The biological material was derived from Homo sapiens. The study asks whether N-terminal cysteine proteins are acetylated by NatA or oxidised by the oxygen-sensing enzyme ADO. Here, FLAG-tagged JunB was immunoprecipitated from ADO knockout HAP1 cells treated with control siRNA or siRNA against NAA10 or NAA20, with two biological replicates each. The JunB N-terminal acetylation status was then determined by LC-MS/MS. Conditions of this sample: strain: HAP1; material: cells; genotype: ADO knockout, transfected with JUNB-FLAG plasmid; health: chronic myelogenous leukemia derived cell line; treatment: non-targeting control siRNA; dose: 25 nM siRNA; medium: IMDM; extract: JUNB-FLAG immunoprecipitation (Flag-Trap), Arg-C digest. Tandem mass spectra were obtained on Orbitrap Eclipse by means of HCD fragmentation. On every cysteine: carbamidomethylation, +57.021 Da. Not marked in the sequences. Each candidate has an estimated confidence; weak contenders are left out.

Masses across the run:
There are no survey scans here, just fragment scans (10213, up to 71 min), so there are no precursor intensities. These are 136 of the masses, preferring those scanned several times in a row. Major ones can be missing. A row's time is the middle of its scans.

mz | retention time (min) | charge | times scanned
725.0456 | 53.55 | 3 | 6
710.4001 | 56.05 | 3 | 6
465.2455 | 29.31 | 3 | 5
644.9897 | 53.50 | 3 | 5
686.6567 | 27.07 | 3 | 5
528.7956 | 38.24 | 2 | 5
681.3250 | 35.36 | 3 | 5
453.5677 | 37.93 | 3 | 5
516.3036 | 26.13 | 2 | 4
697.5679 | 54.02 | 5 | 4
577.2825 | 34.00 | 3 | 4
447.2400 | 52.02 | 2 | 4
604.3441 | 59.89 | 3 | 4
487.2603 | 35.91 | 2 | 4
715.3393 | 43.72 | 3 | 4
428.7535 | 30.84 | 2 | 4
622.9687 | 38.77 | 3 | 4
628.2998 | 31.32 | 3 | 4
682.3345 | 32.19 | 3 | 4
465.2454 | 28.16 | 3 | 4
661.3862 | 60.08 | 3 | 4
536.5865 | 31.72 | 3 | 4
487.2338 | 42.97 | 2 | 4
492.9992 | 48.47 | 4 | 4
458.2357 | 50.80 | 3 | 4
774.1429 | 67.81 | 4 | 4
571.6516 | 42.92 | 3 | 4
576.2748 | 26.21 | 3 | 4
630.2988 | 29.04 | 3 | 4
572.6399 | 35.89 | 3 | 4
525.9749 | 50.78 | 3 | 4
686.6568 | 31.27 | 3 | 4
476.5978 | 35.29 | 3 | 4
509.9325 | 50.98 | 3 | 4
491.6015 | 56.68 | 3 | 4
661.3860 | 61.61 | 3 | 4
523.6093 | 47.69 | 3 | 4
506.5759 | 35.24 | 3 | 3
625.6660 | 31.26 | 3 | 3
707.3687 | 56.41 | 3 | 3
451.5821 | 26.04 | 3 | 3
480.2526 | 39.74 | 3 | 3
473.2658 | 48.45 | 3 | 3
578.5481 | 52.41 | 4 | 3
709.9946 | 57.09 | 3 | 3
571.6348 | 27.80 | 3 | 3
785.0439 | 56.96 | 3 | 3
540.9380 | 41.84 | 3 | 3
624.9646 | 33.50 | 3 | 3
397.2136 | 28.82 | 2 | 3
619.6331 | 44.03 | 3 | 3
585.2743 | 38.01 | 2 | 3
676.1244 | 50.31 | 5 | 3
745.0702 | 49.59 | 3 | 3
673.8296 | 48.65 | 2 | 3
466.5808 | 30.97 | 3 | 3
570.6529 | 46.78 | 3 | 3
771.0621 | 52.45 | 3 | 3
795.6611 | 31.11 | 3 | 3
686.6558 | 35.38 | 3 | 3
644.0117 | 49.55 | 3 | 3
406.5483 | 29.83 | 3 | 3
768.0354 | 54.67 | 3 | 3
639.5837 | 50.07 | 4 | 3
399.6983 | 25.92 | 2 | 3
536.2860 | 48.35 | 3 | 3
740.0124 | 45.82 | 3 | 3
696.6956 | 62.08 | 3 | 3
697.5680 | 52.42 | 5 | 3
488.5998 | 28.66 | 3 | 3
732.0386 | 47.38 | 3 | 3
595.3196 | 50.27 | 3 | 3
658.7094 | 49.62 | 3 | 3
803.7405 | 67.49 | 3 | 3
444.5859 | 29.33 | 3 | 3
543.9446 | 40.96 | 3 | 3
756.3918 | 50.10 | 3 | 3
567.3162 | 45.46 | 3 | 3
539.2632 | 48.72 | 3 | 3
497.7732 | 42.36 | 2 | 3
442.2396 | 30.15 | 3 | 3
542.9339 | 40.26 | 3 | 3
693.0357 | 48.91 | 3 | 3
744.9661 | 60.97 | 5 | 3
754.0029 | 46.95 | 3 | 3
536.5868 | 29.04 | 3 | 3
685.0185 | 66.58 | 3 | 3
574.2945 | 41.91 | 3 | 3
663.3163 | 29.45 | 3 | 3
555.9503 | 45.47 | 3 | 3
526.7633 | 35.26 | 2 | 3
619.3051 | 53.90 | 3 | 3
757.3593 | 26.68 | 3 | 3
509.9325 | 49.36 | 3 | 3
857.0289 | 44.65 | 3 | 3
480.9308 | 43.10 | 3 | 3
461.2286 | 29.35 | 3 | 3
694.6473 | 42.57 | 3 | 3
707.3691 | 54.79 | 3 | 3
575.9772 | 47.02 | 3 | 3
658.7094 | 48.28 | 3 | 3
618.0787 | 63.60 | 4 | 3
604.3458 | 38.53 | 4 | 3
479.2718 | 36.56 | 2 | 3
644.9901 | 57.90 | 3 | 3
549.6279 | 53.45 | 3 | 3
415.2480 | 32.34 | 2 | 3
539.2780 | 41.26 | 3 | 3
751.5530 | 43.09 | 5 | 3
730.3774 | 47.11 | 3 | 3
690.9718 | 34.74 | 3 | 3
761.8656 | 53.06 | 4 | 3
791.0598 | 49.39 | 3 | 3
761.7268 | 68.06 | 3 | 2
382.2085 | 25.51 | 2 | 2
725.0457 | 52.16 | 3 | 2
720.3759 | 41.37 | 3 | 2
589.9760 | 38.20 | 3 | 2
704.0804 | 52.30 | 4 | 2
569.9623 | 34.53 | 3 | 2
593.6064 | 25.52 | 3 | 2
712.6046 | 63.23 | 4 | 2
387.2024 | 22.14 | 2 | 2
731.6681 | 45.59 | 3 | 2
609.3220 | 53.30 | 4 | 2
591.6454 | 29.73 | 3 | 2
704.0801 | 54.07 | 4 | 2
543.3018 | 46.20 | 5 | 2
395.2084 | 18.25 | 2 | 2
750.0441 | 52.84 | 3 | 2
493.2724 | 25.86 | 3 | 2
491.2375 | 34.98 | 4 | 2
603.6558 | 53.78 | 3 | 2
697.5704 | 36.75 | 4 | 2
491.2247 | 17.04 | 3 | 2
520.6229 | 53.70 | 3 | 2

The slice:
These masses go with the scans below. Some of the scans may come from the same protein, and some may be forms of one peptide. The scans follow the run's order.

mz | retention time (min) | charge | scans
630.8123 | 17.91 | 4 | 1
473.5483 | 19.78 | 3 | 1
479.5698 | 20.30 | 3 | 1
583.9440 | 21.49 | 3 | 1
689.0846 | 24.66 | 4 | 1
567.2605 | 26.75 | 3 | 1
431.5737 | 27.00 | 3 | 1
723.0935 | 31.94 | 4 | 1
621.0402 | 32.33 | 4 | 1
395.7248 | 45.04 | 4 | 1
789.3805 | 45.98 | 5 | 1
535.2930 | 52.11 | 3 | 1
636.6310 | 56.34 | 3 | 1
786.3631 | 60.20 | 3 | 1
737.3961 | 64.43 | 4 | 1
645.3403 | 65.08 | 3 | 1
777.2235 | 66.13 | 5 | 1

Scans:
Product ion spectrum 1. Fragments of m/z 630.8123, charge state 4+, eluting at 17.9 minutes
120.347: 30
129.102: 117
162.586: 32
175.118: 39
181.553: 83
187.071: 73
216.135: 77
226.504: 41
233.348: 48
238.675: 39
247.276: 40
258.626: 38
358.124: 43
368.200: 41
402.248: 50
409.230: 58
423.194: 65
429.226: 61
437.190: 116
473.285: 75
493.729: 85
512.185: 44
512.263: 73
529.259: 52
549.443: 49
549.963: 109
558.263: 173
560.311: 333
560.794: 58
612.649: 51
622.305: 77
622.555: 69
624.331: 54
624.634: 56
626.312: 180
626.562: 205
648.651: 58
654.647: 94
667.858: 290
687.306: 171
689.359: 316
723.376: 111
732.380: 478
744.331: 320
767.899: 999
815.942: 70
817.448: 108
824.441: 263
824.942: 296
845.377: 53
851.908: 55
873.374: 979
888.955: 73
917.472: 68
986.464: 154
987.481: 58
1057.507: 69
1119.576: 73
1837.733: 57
Fragment matches:
m/z 175.118: y1
m/z 402.248: y3
m/z 473.285: y4
m/z 560.311: y5
m/z 689.359: y6
m/z 817.448: y7
m/z 409.230: y7^2
m/z 1119.576: y10
m/z 624.331: y11^2
m/z 667.858: y12^2
m/z 732.380: y13^2
m/z 767.899: y14^2
m/z 512.263: y14^3
m/z 824.441: y15^2
m/z 549.963: y15^3
m/z 888.955: y16^2
m/z 917.472: y17^2
m/z 429.226: b4
m/z 558.263: b5
m/z 687.306: b6
m/z 744.331: b7
m/z 873.374: b8
m/z 437.190: b8^2
m/z 986.464: b9
m/z 493.729: b9^2
m/z 1057.507: b10
m/z 529.259: b10^2
m/z 723.376: y13-H2O^2
m/z 845.377: a8
m/z 626.312: p-H2O^4
m/z 626.562: p-NH3^4
m/z 187.071: internal EG
m/z 216.135: internal SK
m/z 824.942: y15^2 iso1
Sequence: NRSAEEGELAESKSSQKESAVQR (prob. 99%)
Protein: 182 kDa tankyrase-1-binding protein (TNKS1BP1, Q9C0C2)

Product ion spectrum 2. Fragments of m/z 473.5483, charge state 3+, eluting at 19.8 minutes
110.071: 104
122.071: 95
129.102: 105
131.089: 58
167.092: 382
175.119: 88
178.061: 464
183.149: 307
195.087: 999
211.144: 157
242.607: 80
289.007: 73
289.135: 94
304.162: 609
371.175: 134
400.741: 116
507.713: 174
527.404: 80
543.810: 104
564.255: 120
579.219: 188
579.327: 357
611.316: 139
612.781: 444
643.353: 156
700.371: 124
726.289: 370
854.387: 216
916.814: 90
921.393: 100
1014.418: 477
Fragment matches:
m/z 175.119: y1
m/z 304.162: y2
m/z 579.219: y4
m/z 726.289: y5
m/z 854.387: y6
m/z 1014.418: y7
m/z 507.713: y7^2
m/z 564.255: y8^2
m/z 612.781: y9^2
m/z 195.087: b2
m/z 167.092: a2
m/z 183.149: internal PL-CO
m/z 211.144: internal PL
m/z 289.135: internal CK
m/z 371.175: internal PLC
m/z 110.071: imm(H)
Sequence: GHPLCKFCDER (prob. 99%)
Protein: E3 ubiquitin-protein ligase ZNF598 (ZNF598, Q86UK7)

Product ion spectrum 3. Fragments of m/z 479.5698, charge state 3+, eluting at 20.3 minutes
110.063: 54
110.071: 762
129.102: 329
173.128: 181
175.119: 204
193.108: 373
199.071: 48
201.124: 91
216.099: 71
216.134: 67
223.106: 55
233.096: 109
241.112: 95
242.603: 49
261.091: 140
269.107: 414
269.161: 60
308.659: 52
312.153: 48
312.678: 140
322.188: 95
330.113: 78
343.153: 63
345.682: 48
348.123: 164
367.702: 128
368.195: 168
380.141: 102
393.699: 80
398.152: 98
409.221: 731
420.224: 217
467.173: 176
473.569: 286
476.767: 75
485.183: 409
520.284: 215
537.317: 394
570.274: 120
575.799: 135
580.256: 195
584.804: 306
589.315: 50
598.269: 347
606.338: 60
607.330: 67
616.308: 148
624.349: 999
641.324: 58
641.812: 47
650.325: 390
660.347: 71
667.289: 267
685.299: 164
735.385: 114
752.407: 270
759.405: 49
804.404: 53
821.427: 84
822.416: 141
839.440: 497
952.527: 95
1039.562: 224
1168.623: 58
Fragment matches:
m/z 175.119: y1
m/z 322.188: y2
m/z 409.221: y3
m/z 537.317: y4
m/z 269.161: y4^2
m/z 624.349: y5
m/z 312.678: y5^2
m/z 752.407: y6
m/z 839.440: y7
m/z 420.224: y7^2
m/z 952.527: y8
m/z 476.767: y8^2
m/z 1039.562: y9
m/z 520.284: y9^2
m/z 584.804: y10^2
m/z 650.325: y11^2
m/z 269.107: b2
m/z 398.152: b3
m/z 485.183: b4
m/z 598.269: b5
m/z 685.299: b6
m/z 343.153: b6^2
m/z 606.338: y5-H2O
m/z 735.385: y6-NH3
m/z 367.702: y6-H2O^2
m/z 368.195: y6-NH3^2
m/z 821.427: y7-H2O
m/z 822.416: y7-NH3
m/z 575.799: y10-H2O^2
m/z 641.324: y11-H2O^2
m/z 641.812: y11-NH3^2
m/z 380.141: b3-H2O
m/z 467.173: b4-H2O
m/z 580.256: b5-H2O
m/z 667.289: b6-H2O
m/z 241.112: a2
m/z 570.274: a5
m/z 473.569: p-H2O^3
m/z 173.128: internal SL-CO
m/z 201.124: internal SL
m/z 216.099: internal SQ
m/z 216.134: internal SK
m/z 233.096: internal ME-CO
m/z 261.091: internal ME
m/z 330.113: internal MES-H2O
m/z 348.123: internal MES
m/z 110.071: imm(H)
Sequence: HMESLSQSKSFR (prob. 99%)
Protein: Enhancer of mRNA-decapping protein 3 (EDC3, Q96F86)

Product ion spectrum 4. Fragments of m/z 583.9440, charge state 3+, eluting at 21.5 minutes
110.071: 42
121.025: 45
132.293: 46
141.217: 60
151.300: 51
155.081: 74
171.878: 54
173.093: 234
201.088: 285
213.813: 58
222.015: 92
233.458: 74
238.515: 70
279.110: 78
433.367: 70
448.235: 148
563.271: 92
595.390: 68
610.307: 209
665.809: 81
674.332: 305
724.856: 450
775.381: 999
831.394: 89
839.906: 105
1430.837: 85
Fragment matches:
m/z 448.235: y3
m/z 563.271: y4
m/z 610.307: y10^2
m/z 674.332: y11^2
m/z 724.856: y12^2
m/z 775.381: y13^2
m/z 839.906: y14^2
m/z 201.088: b2
m/z 665.809: y11-NH3^2
m/z 831.394: y14-NH3^2
m/z 173.093: a2
Sequence: AETTQARTEAQDLCR (prob. 99%)
Protein: 182 kDa tankyrase-1-binding protein (TNKS1BP1, Q9C0C2)

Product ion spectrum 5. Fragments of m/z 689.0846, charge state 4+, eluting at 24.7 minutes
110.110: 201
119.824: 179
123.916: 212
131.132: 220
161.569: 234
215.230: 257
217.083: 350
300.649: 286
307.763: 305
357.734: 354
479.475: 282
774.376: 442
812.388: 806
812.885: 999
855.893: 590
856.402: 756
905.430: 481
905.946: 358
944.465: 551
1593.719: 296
Fragment matches:
m/z 812.388: y13^2
m/z 855.893: y14^2
m/z 905.430: y15^2
m/z 217.083: b2
m/z 774.376: b7
m/z 944.465: b9
m/z 856.402: b8-NH3
m/z 812.885: y13^2 iso1
Sequence: TDVKSQDVAVSPQQQQCSKSYVDR (prob. 60%)
Protein: Enhancer of mRNA-decapping protein 3 (EDC3, Q96F86), if the peptide is right

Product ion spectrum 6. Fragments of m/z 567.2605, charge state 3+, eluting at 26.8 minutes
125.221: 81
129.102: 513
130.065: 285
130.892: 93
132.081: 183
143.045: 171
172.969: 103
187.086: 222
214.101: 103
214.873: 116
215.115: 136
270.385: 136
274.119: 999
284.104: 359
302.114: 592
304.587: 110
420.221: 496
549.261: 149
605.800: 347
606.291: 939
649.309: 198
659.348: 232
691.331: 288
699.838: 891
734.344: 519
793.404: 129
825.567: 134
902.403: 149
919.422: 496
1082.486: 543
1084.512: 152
Fragment matches:
m/z 420.221: y4
m/z 549.261: y5
m/z 606.291: y6
m/z 734.344: y8
m/z 919.422: y10
m/z 1082.486: y11
m/z 605.800: y12^2
m/z 649.309: y13^2
m/z 699.838: y14^2
m/z 302.114: b2
m/z 902.403: y10-NH3
m/z 691.331: y14-NH3^2
m/z 284.104: b2-H2O
m/z 274.119: a2
Sequence: DWTSKYGQGAGEGSTR (prob. 99%)
Protein: 182 kDa tankyrase-1-binding protein (TNKS1BP1, Q9C0C2)

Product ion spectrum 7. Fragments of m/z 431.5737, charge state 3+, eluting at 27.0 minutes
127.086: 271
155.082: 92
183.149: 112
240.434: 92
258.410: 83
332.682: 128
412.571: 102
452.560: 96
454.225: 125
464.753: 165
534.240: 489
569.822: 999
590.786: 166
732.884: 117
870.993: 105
Fragment matches:
m/z 464.753: y8^2
m/z 569.822: y10^2
m/z 155.082: b2
m/z 127.086: a2
Sequence: GPPLPRDLQGSR (prob. 60%)
Protein: Autophagy-related protein 9A (ATG9A, Q7Z3C6), if the peptide is right

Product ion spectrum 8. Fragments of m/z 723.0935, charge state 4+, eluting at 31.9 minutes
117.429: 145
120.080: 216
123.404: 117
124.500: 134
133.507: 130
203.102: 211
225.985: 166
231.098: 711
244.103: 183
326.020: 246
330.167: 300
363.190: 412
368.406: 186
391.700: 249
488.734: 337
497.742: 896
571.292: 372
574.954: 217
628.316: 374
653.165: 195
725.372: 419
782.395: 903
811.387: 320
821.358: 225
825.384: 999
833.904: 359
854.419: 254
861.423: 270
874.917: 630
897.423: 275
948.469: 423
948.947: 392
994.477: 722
Fragment matches:
m/z 571.292: y5
m/z 628.316: y6
m/z 725.372: y7
m/z 363.190: y7^2
m/z 782.395: y8
m/z 391.700: y8^2
m/z 897.423: y9
m/z 994.477: y10
m/z 497.742: y10^2
m/z 231.098: b2
m/z 330.167: b3
m/z 825.384: b14^2
m/z 874.917: b15^2
m/z 488.734: y10-H2O^2
m/z 203.102: a2
m/z 120.080: imm(F)
Sequence: TEVVCKQCEAHLGHVFPDGPGPNGQR (prob. 90%)
Protein: Methionine-R-sulfoxide reductase B2, mitochondrial (MSRB2, Q9Y3D2)

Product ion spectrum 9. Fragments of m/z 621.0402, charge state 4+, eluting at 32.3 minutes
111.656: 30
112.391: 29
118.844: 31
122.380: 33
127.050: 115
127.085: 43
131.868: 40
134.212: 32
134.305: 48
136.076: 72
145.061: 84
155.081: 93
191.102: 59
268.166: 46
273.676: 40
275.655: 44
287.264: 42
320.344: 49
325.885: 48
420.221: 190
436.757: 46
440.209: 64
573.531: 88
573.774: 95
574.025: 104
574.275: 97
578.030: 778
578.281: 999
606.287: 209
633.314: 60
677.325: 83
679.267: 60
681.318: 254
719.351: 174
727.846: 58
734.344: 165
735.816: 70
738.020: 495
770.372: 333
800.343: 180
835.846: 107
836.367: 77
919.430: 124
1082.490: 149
Compared with scan 6, the neutral mass is about 781.37 Da heavier. The peaks in common include scan 6's y4, y6, y8, y10 and y11.
Fragment matches:
m/z 420.221: y4
m/z 606.287: y6
m/z 677.325: y7
m/z 734.344: y8
m/z 919.430: y10
m/z 1082.490: y11
m/z 681.318: y19^3
m/z 738.020: y21^3
m/z 770.372: y22^3
m/z 578.030: y22^4
m/z 145.061: a2
m/z 268.166: internal PGL
m/z 136.076: imm(Y)
m/z 578.281: y22^4 iso1
Sequence: GDPGLGERDWTSKYGQGAGEGSTR (prob. 90%)
Protein: 182 kDa tankyrase-1-binding protein (TNKS1BP1, Q9C0C2)

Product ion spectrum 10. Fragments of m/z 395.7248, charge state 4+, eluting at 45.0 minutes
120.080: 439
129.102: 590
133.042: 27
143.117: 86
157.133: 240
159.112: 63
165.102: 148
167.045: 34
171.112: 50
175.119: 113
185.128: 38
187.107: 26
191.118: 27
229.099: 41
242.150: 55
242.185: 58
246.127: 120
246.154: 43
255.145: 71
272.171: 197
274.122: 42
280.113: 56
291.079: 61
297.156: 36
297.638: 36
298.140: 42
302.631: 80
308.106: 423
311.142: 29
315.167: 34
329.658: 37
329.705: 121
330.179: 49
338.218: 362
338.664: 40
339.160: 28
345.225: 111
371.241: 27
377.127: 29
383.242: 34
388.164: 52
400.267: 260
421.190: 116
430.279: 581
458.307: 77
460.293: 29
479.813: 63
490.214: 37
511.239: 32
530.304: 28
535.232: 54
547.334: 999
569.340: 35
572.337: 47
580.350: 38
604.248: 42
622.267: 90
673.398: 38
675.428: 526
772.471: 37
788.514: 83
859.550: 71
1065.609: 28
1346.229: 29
Fragment matches:
m/z 175.119: y1
m/z 272.171: y2
m/z 400.267: y3
m/z 547.334: y4
m/z 675.428: y5
m/z 338.218: y5^2
m/z 788.514: y6
m/z 859.550: y7
m/z 430.279: y7^2
m/z 479.813: y8^2
m/z 580.350: y10^2
m/z 308.106: b2
m/z 421.190: b3
m/z 535.232: b4
m/z 622.267: b5
m/z 255.145: y2-NH3
m/z 383.242: y3-NH3
m/z 530.304: y4-NH3
m/z 329.705: y5-NH3^2
m/z 604.248: b5-H2O
m/z 280.113: a2
m/z 143.117: internal VA-CO
m/z 157.133: internal AL-CO
m/z 159.112: internal SV-CO
m/z 171.112: internal VA
m/z 185.128: internal AL
m/z 187.107: internal SV
m/z 242.185: internal LK
m/z 246.127: internal CI-CO
m/z 274.122: internal CI
m/z 297.156: internal INS-H2O
m/z 315.167: internal INS
m/z 388.164: internal CIN
m/z 460.293: internal ALKF
m/z 120.080: imm(F)
m/z 133.042: imm(C(cam))
Sequence: FCINSVALKFKPR (prob. 99%)
Protein: Methionine-R-sulfoxide reductase B2, mitochondrial (MSRB2, Q9Y3D2)

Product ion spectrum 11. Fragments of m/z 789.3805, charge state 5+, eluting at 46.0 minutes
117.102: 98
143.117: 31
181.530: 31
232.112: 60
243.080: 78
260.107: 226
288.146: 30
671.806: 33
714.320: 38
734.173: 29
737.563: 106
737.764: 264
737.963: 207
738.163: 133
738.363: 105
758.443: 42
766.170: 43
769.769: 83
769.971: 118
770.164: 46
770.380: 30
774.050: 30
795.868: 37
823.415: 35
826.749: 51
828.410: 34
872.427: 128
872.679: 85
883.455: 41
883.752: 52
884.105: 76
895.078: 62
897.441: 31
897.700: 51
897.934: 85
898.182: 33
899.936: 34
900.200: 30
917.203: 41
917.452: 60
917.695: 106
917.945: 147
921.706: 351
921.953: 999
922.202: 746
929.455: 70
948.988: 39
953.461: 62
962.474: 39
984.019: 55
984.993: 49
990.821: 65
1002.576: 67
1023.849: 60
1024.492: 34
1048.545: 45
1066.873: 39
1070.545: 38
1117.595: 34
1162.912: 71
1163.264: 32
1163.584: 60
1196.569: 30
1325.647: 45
Fragment matches:
m/z 758.443: y7
m/z 1002.576: y9
m/z 1117.595: y10
m/z 823.415: y15^2
m/z 984.019: y18^2
m/z 883.752: y25^3
m/z 929.455: y26^3
m/z 990.821: y28^3
m/z 1023.849: y29^3
m/z 737.563: y34^5
m/z 260.107: b2
m/z 232.112: a2
m/z 737.764: y34^5 iso1
m/z 737.963: y34^5 iso2
m/z 738.163: y34^5 iso3
Sequence: VCPTCQQVLAHGDASSHQALHAARDDDFPSLQAIAR (prob. 90%)
Protein: E3 ubiquitin-protein ligase ZNF598 (ZNF598, Q86UK7)

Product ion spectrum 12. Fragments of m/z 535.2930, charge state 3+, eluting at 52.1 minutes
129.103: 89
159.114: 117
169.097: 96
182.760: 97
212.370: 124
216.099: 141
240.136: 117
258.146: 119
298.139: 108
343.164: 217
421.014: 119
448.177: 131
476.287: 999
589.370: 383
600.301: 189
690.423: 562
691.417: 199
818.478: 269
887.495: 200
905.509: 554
Fragment matches:
m/z 476.287: y4
m/z 589.370: y5
m/z 690.423: y6
m/z 818.478: y7
m/z 905.509: y8
m/z 258.146: b3
m/z 600.301: b6
m/z 887.495: y8-H2O
m/z 169.097: b2-H2O
m/z 240.136: b3-H2O
m/z 159.114: a2
m/z 216.099: internal SQ
m/z 343.164: internal VDQ
Sequence: VSAVDQVSQTISLTR (prob. 99%)
Protein: Enhancer of mRNA-decapping protein 3 (EDC3, Q96F86)

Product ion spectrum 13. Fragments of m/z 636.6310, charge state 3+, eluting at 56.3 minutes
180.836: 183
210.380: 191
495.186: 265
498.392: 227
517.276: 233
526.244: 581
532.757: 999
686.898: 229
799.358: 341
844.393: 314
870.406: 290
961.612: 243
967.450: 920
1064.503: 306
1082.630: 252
Fragment matches:
m/z 526.244: y4
m/z 799.358: y6
m/z 870.406: y7
m/z 967.450: y8
m/z 1064.503: y9
m/z 532.757: y9^2
m/z 844.393: b9
Sequence: GPAPEFSASPPACLYMGR (prob. 90%)
Protein: Pancreas/duodenum homeobox protein 1 (PDX1, P52945)

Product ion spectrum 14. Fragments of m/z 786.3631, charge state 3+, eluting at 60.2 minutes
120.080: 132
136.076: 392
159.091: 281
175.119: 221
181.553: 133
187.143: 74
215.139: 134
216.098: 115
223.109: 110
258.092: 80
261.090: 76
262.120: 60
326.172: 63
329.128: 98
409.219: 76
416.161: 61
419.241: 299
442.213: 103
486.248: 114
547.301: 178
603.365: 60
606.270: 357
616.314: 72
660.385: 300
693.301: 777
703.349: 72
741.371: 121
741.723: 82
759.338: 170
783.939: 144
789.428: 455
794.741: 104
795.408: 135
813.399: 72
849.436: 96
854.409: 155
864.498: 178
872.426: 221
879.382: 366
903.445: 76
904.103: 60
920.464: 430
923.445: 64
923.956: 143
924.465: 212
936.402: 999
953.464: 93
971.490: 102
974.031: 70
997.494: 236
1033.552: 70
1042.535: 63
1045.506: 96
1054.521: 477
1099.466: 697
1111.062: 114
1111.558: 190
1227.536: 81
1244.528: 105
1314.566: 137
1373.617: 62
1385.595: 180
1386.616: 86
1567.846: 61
Fragment matches: no assignments
Sequence: unidentified
A peptide near this m/z would explain some peaks: LTESPCALVASQYGWSGNMER (3+), giving y1 175.119, b2 215.139, y5 606.270, y6 693.301, b7 759.338, y7 879.382, y8 936.402, b9 971.490, y9 1099.466, y12 1385.595

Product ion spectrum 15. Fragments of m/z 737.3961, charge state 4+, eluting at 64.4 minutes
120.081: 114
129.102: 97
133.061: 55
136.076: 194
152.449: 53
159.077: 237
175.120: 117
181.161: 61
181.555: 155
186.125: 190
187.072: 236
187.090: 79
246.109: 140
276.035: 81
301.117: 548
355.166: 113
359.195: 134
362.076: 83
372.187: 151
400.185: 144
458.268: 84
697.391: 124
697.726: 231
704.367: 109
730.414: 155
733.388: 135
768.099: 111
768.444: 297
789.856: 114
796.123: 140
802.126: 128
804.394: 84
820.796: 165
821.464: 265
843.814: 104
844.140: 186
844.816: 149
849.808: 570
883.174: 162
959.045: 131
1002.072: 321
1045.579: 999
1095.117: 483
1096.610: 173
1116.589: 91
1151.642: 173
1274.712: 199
Fragment matches:
m/z 175.120: y1
m/z 1116.589: y9
m/z 1002.072: y17^2
m/z 1045.579: y18^2
m/z 697.391: y18^3
m/z 1095.117: y19^2
m/z 730.414: y19^3
m/z 1151.642: y20^2
m/z 768.099: y20^3
m/z 820.796: y22^3
m/z 849.808: y23^3
m/z 187.072: b2
m/z 301.117: b3
m/z 400.185: b4
m/z 159.077: a2
m/z 246.109: internal SGT
m/z 359.195: internal SGTL
m/z 697.726: y18^3 iso1
Sequence: DANVSGTLVSSSTLEKKIEDLEKEVVR (prob. 90%)
Protein: PRKC apoptosis WT1 regulator protein (PAWR, Q96IZ0)

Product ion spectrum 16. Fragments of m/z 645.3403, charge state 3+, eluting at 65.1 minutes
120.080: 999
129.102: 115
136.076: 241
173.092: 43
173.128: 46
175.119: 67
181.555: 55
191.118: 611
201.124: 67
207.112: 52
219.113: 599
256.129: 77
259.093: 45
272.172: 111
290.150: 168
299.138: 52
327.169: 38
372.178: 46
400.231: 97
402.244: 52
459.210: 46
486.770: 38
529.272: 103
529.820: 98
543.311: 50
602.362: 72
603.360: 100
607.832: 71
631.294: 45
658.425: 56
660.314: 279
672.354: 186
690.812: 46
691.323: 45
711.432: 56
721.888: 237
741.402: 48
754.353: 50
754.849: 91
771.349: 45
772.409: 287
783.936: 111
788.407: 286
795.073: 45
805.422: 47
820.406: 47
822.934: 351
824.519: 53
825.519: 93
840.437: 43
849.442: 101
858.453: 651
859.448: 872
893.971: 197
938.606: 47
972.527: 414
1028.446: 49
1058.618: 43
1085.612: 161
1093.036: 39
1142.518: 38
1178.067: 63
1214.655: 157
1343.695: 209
Fragment matches:
m/z 175.119: y1
m/z 272.172: y2
m/z 400.231: y3
m/z 529.272: y4
m/z 660.314: y5
m/z 788.407: y6
m/z 859.448: y7
m/z 972.527: y8
m/z 486.770: y8^2
m/z 1085.612: y9
m/z 543.311: y9^2
m/z 1214.655: y10
m/z 607.832: y10^2
m/z 1343.695: y11
m/z 672.354: y11^2
m/z 721.888: y12^2
m/z 772.409: y13^2
m/z 822.934: y14^2
m/z 858.453: y15^2
m/z 893.971: y16^2
m/z 219.113: b2
m/z 290.150: b3
m/z 849.442: y15-H2O^2
m/z 191.118: a2
m/z 173.092: internal AT
m/z 173.128: internal TV-CO
m/z 201.124: internal TV
m/z 259.093: internal EE
m/z 372.178: internal EEI
m/z 459.210: internal TVEE
m/z 120.080: imm(F)
Sequence: FAATTVEEILAKMEQPR (prob. 99%)
Protein: 182 kDa tankyrase-1-binding protein (TNKS1BP1, Q9C0C2)

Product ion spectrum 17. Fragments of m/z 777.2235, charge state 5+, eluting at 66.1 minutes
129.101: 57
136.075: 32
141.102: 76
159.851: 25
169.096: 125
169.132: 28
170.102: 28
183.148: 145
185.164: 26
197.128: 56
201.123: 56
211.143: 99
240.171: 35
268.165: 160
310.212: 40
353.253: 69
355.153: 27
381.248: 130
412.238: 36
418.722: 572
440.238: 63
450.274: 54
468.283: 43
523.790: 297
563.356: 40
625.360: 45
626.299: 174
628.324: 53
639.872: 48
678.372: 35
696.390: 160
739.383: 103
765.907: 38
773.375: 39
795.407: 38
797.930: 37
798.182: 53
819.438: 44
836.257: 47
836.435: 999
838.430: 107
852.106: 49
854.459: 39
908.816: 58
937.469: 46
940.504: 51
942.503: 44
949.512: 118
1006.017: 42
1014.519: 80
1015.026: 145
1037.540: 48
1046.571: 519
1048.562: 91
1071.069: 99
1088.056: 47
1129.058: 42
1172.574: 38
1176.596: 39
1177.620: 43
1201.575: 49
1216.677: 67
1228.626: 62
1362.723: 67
Fragment matches:
m/z 440.238: y4
m/z 626.299: y6
m/z 739.383: y7
m/z 836.435: y8
m/z 418.722: y8^2
m/z 949.512: y9
m/z 1046.571: y10
m/z 523.790: y10^2
m/z 1216.677: y12
m/z 169.096: b2
m/z 268.165: b3
m/z 381.248: b4
m/z 468.283: b5
m/z 696.390: b7
m/z 1048.562: b20^2
m/z 450.274: b5-H2O
m/z 563.356: b6-H2O
m/z 1176.596: b22-NH3^2
m/z 141.102: a2
m/z 240.171: a3
m/z 353.253: a4
m/z 169.132: internal PV-CO
m/z 183.148: internal LP-CO
m/z 197.128: internal PV
m/z 201.123: internal LS
m/z 211.143: internal LP
m/z 310.212: internal PVL
m/z 170.102: b2 iso1
Sequence: APVLSIDPPVHEVEQGIDAKWSLALGLPLPLGEHAGR (prob. 90%)
Protein: Enhancer of mRNA-decapping protein 3 (EDC3, Q96F86)

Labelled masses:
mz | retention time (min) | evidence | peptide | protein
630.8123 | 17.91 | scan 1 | NRSAEEGELAESKSSQKESAVQR | TNKS1BP1
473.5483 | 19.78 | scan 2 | GHPLCKFCDER | ZNF598
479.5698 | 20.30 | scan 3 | HMESLSQSKSFR | EDC3
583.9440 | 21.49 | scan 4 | AETTQARTEAQDLCR | TNKS1BP1
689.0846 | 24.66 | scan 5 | TDVKSQDVAVSPQQQQCSKSYVDR (uncertain) | EDC3, if the peptide is right
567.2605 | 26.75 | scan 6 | DWTSKYGQGAGEGSTR | TNKS1BP1
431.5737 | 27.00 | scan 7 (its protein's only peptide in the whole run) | GPPLPRDLQGSR (uncertain) | ATG9A, if the peptide is right (rests on one peptide)
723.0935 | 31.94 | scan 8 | TEVVCKQCEAHLGHVFPDGPGPNGQR | MSRB2
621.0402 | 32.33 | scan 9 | GDPGLGERDWTSKYGQGAGEGSTR | TNKS1BP1
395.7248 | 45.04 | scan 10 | FCINSVALKFKPR | MSRB2
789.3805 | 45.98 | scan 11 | VCPTCQQVLAHGDASSHQALHAARDDDFPSLQAIAR | ZNF598
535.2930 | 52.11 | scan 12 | VSAVDQVSQTISLTR | EDC3
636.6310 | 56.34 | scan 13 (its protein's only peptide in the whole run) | GPAPEFSASPPACLYMGR | PDX1 (rests on one peptide)
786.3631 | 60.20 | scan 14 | unassigned | -
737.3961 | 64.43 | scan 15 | DANVSGTLVSSSTLEKKIEDLEKEVVR | PAWR
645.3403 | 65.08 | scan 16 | FAATTVEEILAKMEQPR | TNKS1BP1
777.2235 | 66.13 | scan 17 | APVLSIDPPVHEVEQGIDAKWSLALGLPLPLGEHAGR | EDC3

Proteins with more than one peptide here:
- Scans 1, 4, 6, 9 and 16: 5 peptides of 182 kDa tankyrase-1-binding protein (TNKS1BP1, Q9C0C2). These scans cover residues 156-172, 656-670, 765-788 and 1664-1686 of its 1729 residues.
- Scans 2 and 11: 2 peptides of E3 ubiquitin-protein ligase ZNF598 (ZNF598, Q86UK7). These scans cover residues 185-195 and 866-901 of its 904 residues.
- Scans 3, 12 and 17: 3 peptides of Enhancer of mRNA-decapping protein 3 (EDC3, Q96F86). These scans cover residues 25-39, 145-156 and 437-473 of its 508 residues. Scan 5 may belong here too.
- Scans 8 and 10: 2 peptides of Methionine-R-sulfoxide reductase B2, mitochondrial (MSRB2, Q9Y3D2). These scans cover residues 142-180 of its 182 residues.